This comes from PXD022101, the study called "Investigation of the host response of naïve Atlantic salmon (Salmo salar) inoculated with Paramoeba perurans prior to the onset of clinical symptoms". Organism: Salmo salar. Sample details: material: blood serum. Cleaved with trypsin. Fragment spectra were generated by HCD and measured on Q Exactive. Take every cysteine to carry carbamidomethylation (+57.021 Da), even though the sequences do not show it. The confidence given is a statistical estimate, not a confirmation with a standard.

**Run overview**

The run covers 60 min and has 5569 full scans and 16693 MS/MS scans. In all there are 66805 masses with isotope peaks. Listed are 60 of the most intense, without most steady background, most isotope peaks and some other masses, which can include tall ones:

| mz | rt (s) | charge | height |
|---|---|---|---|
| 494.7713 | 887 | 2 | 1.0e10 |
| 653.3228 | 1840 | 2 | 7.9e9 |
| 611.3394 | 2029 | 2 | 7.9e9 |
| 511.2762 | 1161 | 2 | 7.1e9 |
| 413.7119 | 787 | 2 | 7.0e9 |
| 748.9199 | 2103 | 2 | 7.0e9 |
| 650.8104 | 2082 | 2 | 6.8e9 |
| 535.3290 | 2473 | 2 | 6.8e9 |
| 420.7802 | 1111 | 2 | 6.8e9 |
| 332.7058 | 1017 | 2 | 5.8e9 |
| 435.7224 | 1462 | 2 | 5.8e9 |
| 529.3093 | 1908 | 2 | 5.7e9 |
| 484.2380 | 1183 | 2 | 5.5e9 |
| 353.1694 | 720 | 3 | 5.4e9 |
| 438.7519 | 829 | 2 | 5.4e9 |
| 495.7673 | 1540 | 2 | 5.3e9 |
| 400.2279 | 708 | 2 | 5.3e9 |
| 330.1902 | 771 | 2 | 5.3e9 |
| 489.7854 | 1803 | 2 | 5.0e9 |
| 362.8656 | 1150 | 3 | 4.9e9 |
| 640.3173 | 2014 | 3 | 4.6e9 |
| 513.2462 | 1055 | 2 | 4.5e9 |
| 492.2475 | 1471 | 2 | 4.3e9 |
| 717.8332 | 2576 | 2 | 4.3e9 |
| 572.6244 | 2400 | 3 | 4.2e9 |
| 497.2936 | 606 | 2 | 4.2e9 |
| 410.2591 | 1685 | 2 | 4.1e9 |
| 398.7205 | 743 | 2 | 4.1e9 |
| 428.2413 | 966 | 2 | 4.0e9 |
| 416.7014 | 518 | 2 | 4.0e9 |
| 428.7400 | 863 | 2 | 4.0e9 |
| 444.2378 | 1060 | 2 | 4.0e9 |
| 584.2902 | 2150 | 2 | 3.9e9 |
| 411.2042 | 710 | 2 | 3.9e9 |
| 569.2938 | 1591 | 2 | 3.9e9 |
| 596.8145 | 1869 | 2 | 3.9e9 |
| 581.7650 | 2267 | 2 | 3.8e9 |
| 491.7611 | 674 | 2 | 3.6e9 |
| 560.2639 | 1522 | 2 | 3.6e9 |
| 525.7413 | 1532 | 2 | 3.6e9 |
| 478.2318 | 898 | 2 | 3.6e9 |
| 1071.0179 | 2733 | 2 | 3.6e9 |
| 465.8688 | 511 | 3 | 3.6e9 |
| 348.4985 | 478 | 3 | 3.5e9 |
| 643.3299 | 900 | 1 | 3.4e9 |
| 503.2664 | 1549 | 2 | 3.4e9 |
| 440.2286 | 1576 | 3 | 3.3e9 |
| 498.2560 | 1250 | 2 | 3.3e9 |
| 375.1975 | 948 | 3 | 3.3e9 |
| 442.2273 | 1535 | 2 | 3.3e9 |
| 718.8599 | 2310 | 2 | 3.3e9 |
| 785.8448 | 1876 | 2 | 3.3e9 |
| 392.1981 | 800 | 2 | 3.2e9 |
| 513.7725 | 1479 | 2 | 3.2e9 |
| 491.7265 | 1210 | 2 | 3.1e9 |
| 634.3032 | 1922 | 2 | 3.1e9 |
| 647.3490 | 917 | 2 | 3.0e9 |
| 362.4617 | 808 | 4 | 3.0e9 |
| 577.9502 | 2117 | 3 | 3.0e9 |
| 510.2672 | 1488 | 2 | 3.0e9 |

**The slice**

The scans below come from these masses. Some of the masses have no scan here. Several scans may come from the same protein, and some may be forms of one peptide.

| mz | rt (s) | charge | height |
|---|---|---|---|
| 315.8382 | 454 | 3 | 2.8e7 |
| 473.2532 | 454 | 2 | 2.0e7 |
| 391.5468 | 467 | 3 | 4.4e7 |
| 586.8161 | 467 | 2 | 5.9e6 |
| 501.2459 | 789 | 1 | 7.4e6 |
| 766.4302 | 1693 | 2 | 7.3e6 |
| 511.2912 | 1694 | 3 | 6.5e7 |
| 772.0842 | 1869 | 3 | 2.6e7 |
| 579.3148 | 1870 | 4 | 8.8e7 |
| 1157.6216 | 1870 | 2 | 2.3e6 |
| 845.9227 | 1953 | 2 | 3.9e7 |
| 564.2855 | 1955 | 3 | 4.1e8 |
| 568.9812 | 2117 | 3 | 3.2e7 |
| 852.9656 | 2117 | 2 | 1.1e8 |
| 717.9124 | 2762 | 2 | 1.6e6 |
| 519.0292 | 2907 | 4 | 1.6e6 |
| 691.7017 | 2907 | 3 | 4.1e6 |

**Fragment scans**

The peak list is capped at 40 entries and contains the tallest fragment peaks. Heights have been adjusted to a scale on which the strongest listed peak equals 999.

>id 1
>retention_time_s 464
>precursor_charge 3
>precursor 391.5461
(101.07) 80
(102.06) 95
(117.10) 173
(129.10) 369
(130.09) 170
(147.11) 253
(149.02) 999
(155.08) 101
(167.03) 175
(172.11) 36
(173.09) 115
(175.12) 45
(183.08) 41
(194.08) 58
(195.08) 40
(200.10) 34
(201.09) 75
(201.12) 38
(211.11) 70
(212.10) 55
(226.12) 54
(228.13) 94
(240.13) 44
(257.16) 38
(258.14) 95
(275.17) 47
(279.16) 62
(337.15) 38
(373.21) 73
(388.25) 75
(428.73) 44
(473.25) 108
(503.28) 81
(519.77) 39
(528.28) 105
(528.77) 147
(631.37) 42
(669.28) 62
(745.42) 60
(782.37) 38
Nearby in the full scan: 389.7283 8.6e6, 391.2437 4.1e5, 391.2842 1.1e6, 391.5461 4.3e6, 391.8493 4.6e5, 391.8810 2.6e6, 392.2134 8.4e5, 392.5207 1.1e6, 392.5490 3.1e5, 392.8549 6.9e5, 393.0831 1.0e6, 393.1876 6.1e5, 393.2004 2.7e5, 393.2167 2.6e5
First choice: VQAENKDLQK
Confidence in the match: 99%
Peaks accounted for: 129.10 -> y1-H2O, 147.11 -> y1, 130.09 -> y1-NH3, 528.77 -> y9-NH3++, 473.25 -> y8++, 528.28 -> y9-H2O++, 258.14 -> y2-NH3, 102.06 -> immonium E, 228.13 -> b2, 503.28 -> y4, 101.07 -> immonium Q, 388.25 -> y3, 373.21 -> y6++, 211.11 -> b2-NH3, 745.42 -> y6, 275.17 -> y2, 428.73 -> y7-H2O++, 631.37 -> y5, 257.16 -> y2-H2O

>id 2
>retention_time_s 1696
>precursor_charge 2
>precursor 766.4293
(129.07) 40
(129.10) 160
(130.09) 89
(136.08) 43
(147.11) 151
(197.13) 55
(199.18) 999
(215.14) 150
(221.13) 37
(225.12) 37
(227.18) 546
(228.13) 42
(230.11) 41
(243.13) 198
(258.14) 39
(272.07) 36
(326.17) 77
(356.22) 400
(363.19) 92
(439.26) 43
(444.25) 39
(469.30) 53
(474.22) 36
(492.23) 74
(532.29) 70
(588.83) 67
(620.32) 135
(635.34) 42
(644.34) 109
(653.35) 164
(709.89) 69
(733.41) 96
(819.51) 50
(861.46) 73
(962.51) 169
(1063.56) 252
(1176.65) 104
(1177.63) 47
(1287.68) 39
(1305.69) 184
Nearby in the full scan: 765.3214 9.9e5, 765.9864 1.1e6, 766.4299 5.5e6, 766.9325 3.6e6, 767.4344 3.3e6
First choice: IIELTTQLKESEK
Confidence in the match: 99%
Peaks accounted for: 199.18 -> a2, 227.18 -> b2, 356.22 -> b3, 1063.56 -> y9, 243.13 -> int(IE), 1305.69 -> y11, 962.51 -> y8, 653.35 -> y11++, 129.10 -> y1-H2O, 147.11 -> y1, 215.14 -> int(LT), 620.32 -> y5, 644.34 -> y11-H2O++, 1176.65 -> y10, 733.41 -> y6, 363.19 -> y3, 130.09 -> y1-NH3, 492.23 -> y4, 861.46 -> y7, 532.29 -> y9++, 709.89 -> y12++, 588.83 -> y10++, 197.13 -> int(LT-H2O), 469.30 -> b4, 230.11 -> int(TQ), 1287.68 -> y11-H2O, 258.14 -> y2-H2O, 444.25 -> int(LTTQ), 225.12 -> int(IE-H2O), 474.22 -> y4-H2O

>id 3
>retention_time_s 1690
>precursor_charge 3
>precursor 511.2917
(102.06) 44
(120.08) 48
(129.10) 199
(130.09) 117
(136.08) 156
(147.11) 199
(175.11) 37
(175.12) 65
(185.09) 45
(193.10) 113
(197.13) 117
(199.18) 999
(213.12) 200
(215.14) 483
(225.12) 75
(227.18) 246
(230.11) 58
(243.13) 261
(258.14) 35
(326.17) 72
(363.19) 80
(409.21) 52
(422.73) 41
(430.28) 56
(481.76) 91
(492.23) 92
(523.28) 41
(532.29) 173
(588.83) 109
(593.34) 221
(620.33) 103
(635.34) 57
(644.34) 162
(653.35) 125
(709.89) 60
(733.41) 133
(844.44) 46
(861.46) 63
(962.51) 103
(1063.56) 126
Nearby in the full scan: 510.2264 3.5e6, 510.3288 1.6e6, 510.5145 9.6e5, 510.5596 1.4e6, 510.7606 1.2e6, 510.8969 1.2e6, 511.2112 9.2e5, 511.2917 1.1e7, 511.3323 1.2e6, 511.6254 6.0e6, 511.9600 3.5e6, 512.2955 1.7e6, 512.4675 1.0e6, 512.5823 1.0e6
The same neutral mass as scan 2, in a different charge state and at about the same time. Shared peaks include scan 2's y6, y7, y8, y9, y9++, y10++, y11++ and y12++.
First choice: IIELTTQLKESEK
Confidence in the match: 99%
Peaks accounted for: 199.18 -> a2, 215.14 -> int(LT), 243.13 -> int(IE), 227.18 -> b2, 129.10 -> y1-H2O, 147.11 -> y1, 532.29 -> y9++, 644.34 -> y11-H2O++, 733.41 -> y6, 1063.56 -> y9, 653.35 -> y11++, 130.09 -> y1-NH3, 197.13 -> int(LT-H2O), 588.83 -> y10++, 620.33 -> y5, 962.51 -> y8, 492.23 -> y4, 481.76 -> y8++, 363.19 -> y3, 225.12 -> int(IE-H2O), 861.46 -> y7, 709.89 -> y12++, 230.11 -> int(TQ), 844.44 -> y7-NH3, 102.06 -> immonium E, 523.28 -> y9-H2O++, 422.73 -> y7-NH3++, 258.14 -> y2-H2O

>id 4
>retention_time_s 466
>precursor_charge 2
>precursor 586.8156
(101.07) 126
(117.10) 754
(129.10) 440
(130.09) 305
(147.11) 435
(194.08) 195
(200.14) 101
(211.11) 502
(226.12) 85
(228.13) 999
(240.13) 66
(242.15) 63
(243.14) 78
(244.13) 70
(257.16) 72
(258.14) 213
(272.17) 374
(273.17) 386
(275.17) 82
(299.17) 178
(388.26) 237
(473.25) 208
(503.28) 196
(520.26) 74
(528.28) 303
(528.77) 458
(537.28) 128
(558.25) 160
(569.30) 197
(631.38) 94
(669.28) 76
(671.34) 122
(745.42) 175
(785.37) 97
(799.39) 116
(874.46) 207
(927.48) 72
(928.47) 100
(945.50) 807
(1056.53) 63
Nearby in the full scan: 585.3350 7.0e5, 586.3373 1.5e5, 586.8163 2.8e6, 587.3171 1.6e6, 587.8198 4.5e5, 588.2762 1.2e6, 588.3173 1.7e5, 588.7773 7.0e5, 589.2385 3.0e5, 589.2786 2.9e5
The same neutral mass as scan 1, at another charge and at about the same time. The peaks in common include that scan's b2, y1, y2, y3, y4, y5, y6 and y8++.
First choice: VQAENKDLQK
Confidence in the match: 99%
Peaks accounted for: 228.13 -> b2, 945.50 -> y8, 211.11 -> b2-NH3, 528.77 -> y9-NH3++, 129.10 -> y1-H2O, 147.11 -> y1, 130.09 -> y1-NH3, 528.28 -> y9-H2O++, 388.26 -> y3, 258.14 -> y2-NH3, 473.25 -> y8++, 874.46 -> y7, 503.28 -> y4, 299.17 -> b3, 745.42 -> y6, 537.28 -> y9++, 101.07 -> immonium Q, 200.14 -> a2, 928.47 -> y8-NH3, 785.37 -> b7, 631.38 -> y5, 275.17 -> y2, 243.14 -> int(NK), 257.16 -> y2-H2O, 244.13 -> int(KD), 1056.53 -> y9-NH3, 242.15 -> int(LQ)

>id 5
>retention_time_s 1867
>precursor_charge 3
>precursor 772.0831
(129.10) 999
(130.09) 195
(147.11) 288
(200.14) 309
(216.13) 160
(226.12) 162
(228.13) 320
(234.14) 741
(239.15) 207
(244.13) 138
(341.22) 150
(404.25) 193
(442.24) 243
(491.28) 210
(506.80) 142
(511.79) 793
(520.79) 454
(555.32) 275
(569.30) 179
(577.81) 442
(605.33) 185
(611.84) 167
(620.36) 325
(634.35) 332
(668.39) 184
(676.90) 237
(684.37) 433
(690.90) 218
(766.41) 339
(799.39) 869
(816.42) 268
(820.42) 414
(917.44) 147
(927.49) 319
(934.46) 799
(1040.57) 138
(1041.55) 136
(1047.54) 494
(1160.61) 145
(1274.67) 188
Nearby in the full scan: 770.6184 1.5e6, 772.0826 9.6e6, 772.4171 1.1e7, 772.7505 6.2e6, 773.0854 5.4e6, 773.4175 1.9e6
First choice: VRGELEDKINLLNSQNSGISK
Confidence in the match: 99%
Peaks accounted for: 129.10 -> y1-H2O, 799.39 -> b7, 934.46 -> y9, 511.79 -> b9-H2O++, 234.14 -> y2, 1047.54 -> y10, 520.79 -> b9++, 577.81 -> b10++, 684.37 -> b6, 820.42 -> y8, 766.41 -> parent-NH3+++, 634.35 -> b11++, 228.13 -> int(IN), 927.49 -> b8, 200.14 -> int(IN-CO), 147.11 -> y1, 555.32 -> b5, 442.24 -> b4, 690.90 -> b12++, 491.28 -> y5, 239.15 -> b2-NH3, 130.09 -> y1-NH3, 404.25 -> y4, 1274.67 -> y12, 605.33 -> y6, 569.30 -> b10-NH3++, 216.13 -> y2-H2O, 341.22 -> int(INL), 1040.57 -> b9, 244.13 -> int(DK)

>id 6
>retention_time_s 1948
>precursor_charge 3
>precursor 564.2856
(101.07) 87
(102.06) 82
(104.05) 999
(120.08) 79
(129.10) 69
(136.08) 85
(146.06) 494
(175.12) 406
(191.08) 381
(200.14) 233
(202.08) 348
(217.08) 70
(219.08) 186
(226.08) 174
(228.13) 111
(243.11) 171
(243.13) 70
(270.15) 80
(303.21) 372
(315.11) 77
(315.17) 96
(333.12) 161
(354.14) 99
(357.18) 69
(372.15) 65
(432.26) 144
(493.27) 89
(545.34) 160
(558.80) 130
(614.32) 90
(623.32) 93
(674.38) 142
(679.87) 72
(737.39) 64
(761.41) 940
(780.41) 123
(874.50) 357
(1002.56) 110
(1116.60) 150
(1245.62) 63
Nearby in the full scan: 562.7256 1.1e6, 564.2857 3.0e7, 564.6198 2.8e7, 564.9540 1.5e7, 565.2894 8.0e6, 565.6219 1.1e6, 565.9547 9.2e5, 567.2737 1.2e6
First choice: MSNLENQISEIEKR
Confidence in the match: 99%
Peaks accounted for: 104.05 -> immonium M, 761.41 -> y6, 175.12 -> y1, 191.08 -> a2, 303.21 -> y2, 874.50 -> y7, 202.08 -> int(SN), 200.14 -> int(NL-CO), 219.08 -> b2, 243.11 -> int(NQ), 333.12 -> b3, 545.34 -> y4, 1116.60 -> y9, 432.26 -> y3, 674.38 -> y5, 558.80 -> y9++, 780.41 -> y13++, 228.13 -> int(NL), 1002.56 -> y8, 354.14 -> int(ENQ-H2O), 315.17 -> int(SNL), 623.32 -> y10++, 614.32 -> y10-H2O++, 493.27 -> y8-NH3++, 101.07 -> immonium Q, 102.06 -> immonium E, 315.11 -> b3-H2O, 679.87 -> y11++, 217.08 -> int(SE), 243.13 -> int(LE), 357.18 -> int(NLE), 372.15 -> int(ENQ)

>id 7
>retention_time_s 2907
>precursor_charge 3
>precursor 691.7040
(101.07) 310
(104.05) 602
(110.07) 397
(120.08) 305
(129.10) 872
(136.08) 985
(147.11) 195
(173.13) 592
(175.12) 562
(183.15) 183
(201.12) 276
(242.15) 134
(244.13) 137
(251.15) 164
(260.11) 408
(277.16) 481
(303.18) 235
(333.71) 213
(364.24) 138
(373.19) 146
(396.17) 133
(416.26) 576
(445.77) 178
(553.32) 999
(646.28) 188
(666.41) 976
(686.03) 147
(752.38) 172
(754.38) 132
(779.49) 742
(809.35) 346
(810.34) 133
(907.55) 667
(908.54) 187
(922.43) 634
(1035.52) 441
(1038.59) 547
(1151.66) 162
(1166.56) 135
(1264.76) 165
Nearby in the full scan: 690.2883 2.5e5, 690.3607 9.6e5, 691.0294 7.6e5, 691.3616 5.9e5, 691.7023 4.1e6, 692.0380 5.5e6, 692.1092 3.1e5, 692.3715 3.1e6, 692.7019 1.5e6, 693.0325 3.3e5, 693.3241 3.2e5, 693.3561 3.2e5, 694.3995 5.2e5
First choice: KDSNNSYLIMQILHLQR
Confidence in the match: 99%
Peaks accounted for: 553.32 -> y4, 136.08 -> immonium Y, 666.41 -> y5, 779.49 -> y6, 907.55 -> y7, 922.43 -> b8, 104.05 -> immonium M, 416.26 -> y3, 175.12 -> y1, 1038.59 -> y8, 277.16 -> y4++, 1035.52 -> b9, 260.11 -> int(MQ), 110.07 -> immonium H, 809.35 -> b7, 101.07 -> immonium Q, 303.18 -> y2, 333.71 -> y5++, 646.28 -> b6, 445.77 -> y7-NH3++, 752.38 -> b13-NH3++, 1264.76 -> y10, 251.15 -> int(LH), 1151.66 -> y9, 686.03 -> parent-NH3+++, 373.19 -> int(IMQ), 364.24 -> int(ILH), 244.13 -> b2, 1166.56 -> b10, 242.15 -> int(QI), 396.17 -> b7-H2O++

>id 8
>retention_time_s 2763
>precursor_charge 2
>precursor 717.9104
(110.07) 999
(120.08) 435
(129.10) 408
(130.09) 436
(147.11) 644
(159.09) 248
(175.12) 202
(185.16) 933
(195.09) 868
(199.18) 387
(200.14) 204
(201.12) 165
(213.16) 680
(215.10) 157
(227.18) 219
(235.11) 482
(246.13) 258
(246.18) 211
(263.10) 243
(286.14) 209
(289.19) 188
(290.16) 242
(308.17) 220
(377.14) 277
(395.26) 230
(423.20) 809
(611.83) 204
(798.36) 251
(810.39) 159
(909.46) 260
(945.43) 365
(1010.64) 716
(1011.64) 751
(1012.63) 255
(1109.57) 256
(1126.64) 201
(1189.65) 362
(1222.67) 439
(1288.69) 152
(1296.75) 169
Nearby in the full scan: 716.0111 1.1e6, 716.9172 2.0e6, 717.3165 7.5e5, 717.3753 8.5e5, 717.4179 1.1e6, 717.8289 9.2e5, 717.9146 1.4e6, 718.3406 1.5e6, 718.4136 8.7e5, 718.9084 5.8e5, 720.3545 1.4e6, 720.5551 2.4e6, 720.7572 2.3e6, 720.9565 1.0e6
First choice: LVLSIVALNDEVK + a sodium ion in place of a proton (+21.982 Da) (site open)
Confidence in the match: 90%
Peaks accounted for: 185.16 -> a2, 213.16 -> b2, 147.11 -> y1, 1222.67 -> y11, 130.09 -> y1-NH3, 129.10 -> y1-H2O, 1189.65 -> b11, 909.46 -> y8, 1109.57 -> y10, 395.26 -> b4-H2O, 246.18 -> y2, 611.83 -> y11++, 810.39 -> y7, 1288.69 -> b12

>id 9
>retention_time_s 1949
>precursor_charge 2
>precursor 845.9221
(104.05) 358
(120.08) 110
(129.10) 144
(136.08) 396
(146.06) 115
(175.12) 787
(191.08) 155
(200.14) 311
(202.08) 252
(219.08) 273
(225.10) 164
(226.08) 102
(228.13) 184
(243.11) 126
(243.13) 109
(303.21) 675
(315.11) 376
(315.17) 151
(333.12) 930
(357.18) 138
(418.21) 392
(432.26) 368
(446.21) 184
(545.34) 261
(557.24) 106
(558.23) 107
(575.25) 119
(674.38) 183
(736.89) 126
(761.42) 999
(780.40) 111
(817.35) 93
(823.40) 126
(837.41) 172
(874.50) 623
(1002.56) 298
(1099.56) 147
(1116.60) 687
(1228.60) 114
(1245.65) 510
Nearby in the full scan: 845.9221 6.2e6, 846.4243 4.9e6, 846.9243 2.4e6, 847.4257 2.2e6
Same neutral mass as scan 6, at another charge and at about the same time. The peaks in common include that scan's y3, y4, y5, y6, y7, y8, y9 and y13++.
First choice: MSNLENQISEIEKR
Confidence in the match: 99%
Peaks accounted for: 761.42 -> y6, 333.12 -> b3, 175.12 -> y1, 1116.60 -> y9, 303.21 -> y2, 874.50 -> y7, 1245.65 -> y10, 418.21 -> a4, 315.11 -> b3-H2O, 432.26 -> y3, 104.05 -> immonium M, 200.14 -> int(NL-CO), 1002.56 -> y8, 219.08 -> b2, 545.34 -> y4, 202.08 -> int(SN), 228.13 -> int(NL), 446.21 -> b4, 674.38 -> y5, 837.41 -> parent-NH3++, 191.08 -> a2, 315.17 -> int(SNL), 1099.56 -> y9-NH3, 357.18 -> int(NLE), 736.89 -> y12++, 243.11 -> int(NQ), 575.25 -> b5, 1228.60 -> y10-NH3, 780.40 -> y13++, 243.13 -> int(LE), 558.23 -> b5-NH3, 557.24 -> b5-H2O, 817.35 -> b7

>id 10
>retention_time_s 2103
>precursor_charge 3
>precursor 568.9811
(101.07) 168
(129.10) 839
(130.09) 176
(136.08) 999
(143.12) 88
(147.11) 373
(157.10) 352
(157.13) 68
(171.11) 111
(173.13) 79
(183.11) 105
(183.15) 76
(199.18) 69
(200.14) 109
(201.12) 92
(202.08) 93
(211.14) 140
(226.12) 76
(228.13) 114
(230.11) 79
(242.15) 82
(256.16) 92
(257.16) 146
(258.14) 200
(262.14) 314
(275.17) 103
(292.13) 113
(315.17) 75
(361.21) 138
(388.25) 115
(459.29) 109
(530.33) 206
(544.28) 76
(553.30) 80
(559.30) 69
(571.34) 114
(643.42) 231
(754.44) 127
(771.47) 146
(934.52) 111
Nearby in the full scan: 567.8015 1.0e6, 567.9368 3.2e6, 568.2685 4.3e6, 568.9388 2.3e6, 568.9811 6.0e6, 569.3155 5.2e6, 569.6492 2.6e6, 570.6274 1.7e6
First choice: GVATQSNIYQIAALQK
Confidence in the match: 99%
Peaks accounted for: 136.08 -> immonium Y, 129.10 -> a2, 147.11 -> y1, 157.10 -> b2, 643.42 -> y6, 530.33 -> y5, 258.14 -> y2-NH3, 130.09 -> y1-NH3, 101.07 -> immonium Q, 257.16 -> y2-H2O, 771.47 -> y7, 754.44 -> y7-NH3, 388.25 -> y3, 228.13 -> b3, 292.13 -> int(YQ), 934.52 -> y8, 171.11 -> int(VA), 459.29 -> y4, 200.14 -> a3, 275.17 -> y2, 202.08 -> int(SN), 256.16 -> int(IAA), 143.12 -> int(VA-CO), 242.15 -> int(QI), 230.11 -> int(TQ), 544.28 -> b6, 315.17 -> int(SNI)

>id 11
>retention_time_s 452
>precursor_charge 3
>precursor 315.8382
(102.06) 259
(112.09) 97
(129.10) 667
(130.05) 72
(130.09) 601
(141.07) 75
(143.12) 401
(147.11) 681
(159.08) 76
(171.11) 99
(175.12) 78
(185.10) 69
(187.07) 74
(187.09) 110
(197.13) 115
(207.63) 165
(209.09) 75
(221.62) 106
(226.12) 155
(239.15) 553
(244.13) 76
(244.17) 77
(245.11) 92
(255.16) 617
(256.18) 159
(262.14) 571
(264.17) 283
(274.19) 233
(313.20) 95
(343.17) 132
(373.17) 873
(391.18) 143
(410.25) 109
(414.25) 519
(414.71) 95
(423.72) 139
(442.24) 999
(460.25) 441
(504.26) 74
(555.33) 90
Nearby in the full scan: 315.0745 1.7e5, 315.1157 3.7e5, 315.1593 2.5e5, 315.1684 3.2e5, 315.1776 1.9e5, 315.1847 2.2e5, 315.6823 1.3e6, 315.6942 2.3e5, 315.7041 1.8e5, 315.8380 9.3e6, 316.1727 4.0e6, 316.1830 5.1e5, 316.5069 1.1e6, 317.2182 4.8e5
Compared with scan 5, this peptide measures about 1368.73 Da lighter. Recurring here: that scan's b4, b5 and y1.
First choice: VRGELEDK
Confidence in the match: 99%
Peaks accounted for: 442.24 -> b4, 373.17 -> y3-H2O, 147.11 -> y1, 129.10 -> y1-H2O, 130.09 -> y1-NH3, 262.14 -> y2, 239.15 -> b2-NH3, 414.25 -> a4, 102.06 -> immonium E, 256.18 -> b2, 391.18 -> y3, 423.72 -> y7++, 343.17 -> int(RGE), 187.09 -> y3-H2O++, 221.62 -> b4++, 112.09 -> immonium R-NH3, 414.71 -> y7-H2O++, 313.20 -> b3, 245.11 -> y2-NH3, 555.33 -> b5, 159.08 -> int(GE-CO), 244.13 -> y2-H2O, 187.07 -> int(GE), 504.26 -> y4

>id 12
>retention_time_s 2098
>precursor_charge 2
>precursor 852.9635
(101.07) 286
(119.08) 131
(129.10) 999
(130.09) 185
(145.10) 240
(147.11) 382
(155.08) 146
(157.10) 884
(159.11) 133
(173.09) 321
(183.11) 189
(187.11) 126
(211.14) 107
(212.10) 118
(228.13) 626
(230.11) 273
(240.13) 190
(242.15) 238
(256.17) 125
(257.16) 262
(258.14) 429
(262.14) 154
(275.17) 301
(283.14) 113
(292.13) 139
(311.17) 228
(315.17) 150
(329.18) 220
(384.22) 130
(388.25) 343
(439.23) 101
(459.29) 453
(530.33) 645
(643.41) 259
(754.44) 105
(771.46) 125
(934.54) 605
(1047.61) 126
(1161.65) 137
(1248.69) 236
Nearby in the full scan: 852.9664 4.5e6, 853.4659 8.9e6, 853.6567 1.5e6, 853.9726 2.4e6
Same neutral mass as scan 10, in a different charge state and at about the same time. Shared peaks include that scan's y1, y2, y3, y4, y5, y6, y7 and y8.
First choice: GVATQSNIYQIAALQK
Confidence in the match: 99%
Peaks accounted for: 129.10 -> a2, 157.10 -> b2, 530.33 -> y5, 228.13 -> b3, 934.54 -> y8, 459.29 -> y4, 258.14 -> y2-NH3, 147.11 -> y1, 388.25 -> y3, 173.09 -> int(AT), 275.17 -> y2, 101.07 -> immonium Q, 230.11 -> int(TQ), 257.16 -> y2-H2O, 643.41 -> y6, 145.10 -> int(AT-CO), 242.15 -> int(QI), 1248.69 -> y11, 311.17 -> b4-H2O, 329.18 -> b4, 130.09 -> y1-NH3, 315.17 -> int(SNI), 155.08 -> int(AT-H2O), 292.13 -> int(YQ), 1161.65 -> y10, 384.22 -> int(QIAA), 771.46 -> y7, 256.17 -> int(IAA), 212.10 -> int(TQ-H2O), 754.44 -> y7-NH3, 439.23 -> b5-H2O

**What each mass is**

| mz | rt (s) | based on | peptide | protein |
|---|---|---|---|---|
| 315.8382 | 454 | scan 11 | VRGELEDK | Leucine-rich repeat-containing protein DDB_G0290503 isoform X1 (A0ABM3CUI0) |
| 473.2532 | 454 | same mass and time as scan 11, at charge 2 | VRGELEDK | Leucine-rich repeat-containing protein DDB_G0290503 isoform X1 (A0ABM3CUI0) |
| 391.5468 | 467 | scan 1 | VQAENKDLQK | Leucine-rich repeat-containing protein DDB_G0290503 isoform X1 (A0ABM3CUI0) |
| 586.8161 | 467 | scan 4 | VQAENKDLQK | Leucine-rich repeat-containing protein DDB_G0290503 isoform X1 (A0ABM3CUI0) |
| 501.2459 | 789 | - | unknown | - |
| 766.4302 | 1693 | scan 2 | IIELTTQLKESEK | Leucine-rich repeat-containing protein DDB_G0290503 isoform X1 (A0ABM3CUI0) |
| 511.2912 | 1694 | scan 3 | IIELTTQLKESEK | Leucine-rich repeat-containing protein DDB_G0290503 isoform X1 (A0ABM3CUI0) |
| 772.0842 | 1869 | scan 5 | VRGELEDKINLLNSQNSGISK | Leucine-rich repeat-containing protein DDB_G0290503 isoform X1 (A0ABM3CUI0) |
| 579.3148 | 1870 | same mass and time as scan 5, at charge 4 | VRGELEDKINLLNSQNSGISK | Leucine-rich repeat-containing protein DDB_G0290503 isoform X1 (A0ABM3CUI0) |
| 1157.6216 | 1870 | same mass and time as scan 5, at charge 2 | VRGELEDKINLLNSQNSGISK | Leucine-rich repeat-containing protein DDB_G0290503 isoform X1 (A0ABM3CUI0) |
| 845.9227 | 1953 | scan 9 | MSNLENQISEIEKR | Leucine-rich repeat-containing protein DDB_G0290503 isoform X1 (A0ABM3CUI0) |
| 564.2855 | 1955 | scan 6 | MSNLENQISEIEKR | Leucine-rich repeat-containing protein DDB_G0290503 isoform X1 (A0ABM3CUI0) |
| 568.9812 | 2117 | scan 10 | GVATQSNIYQIAALQK | Leucine-rich repeat-containing protein DDB_G0290503 isoform X1 (A0ABM3CUI0) |
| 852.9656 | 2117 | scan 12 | GVATQSNIYQIAALQK | Leucine-rich repeat-containing protein DDB_G0290503 isoform X1 (A0ABM3CUI0) |
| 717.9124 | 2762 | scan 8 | LVLSIVALNDEVK with a sodium ion in place of a proton (+21.982 Da); the site is not settled | Leucine-rich repeat-containing protein DDB_G0290503 isoform X1 (A0ABM3CUI0) |
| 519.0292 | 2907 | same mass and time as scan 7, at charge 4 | KDSNNSYLIMQILHLQR | Leucine-rich repeat-containing protein DDB_G0290503 isoform X1 (A0ABM3CUI0) |
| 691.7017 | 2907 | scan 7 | KDSNNSYLIMQILHLQR | Leucine-rich repeat-containing protein DDB_G0290503 isoform X1 (A0ABM3CUI0) |

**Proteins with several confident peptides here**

- Scans 1, 2, 3, 4, 5, 6, 7, 8, 9, 10, 11 and 12: 8 peptides of Leucine-rich repeat-containing protein DDB_G0290503 isoform X1 (LOC106569441, A0ABM3CUI0). These scans cover residues 437-446, 465-498, 560-575, 650-663, 676-688 and 700-716 of its 2322 residues.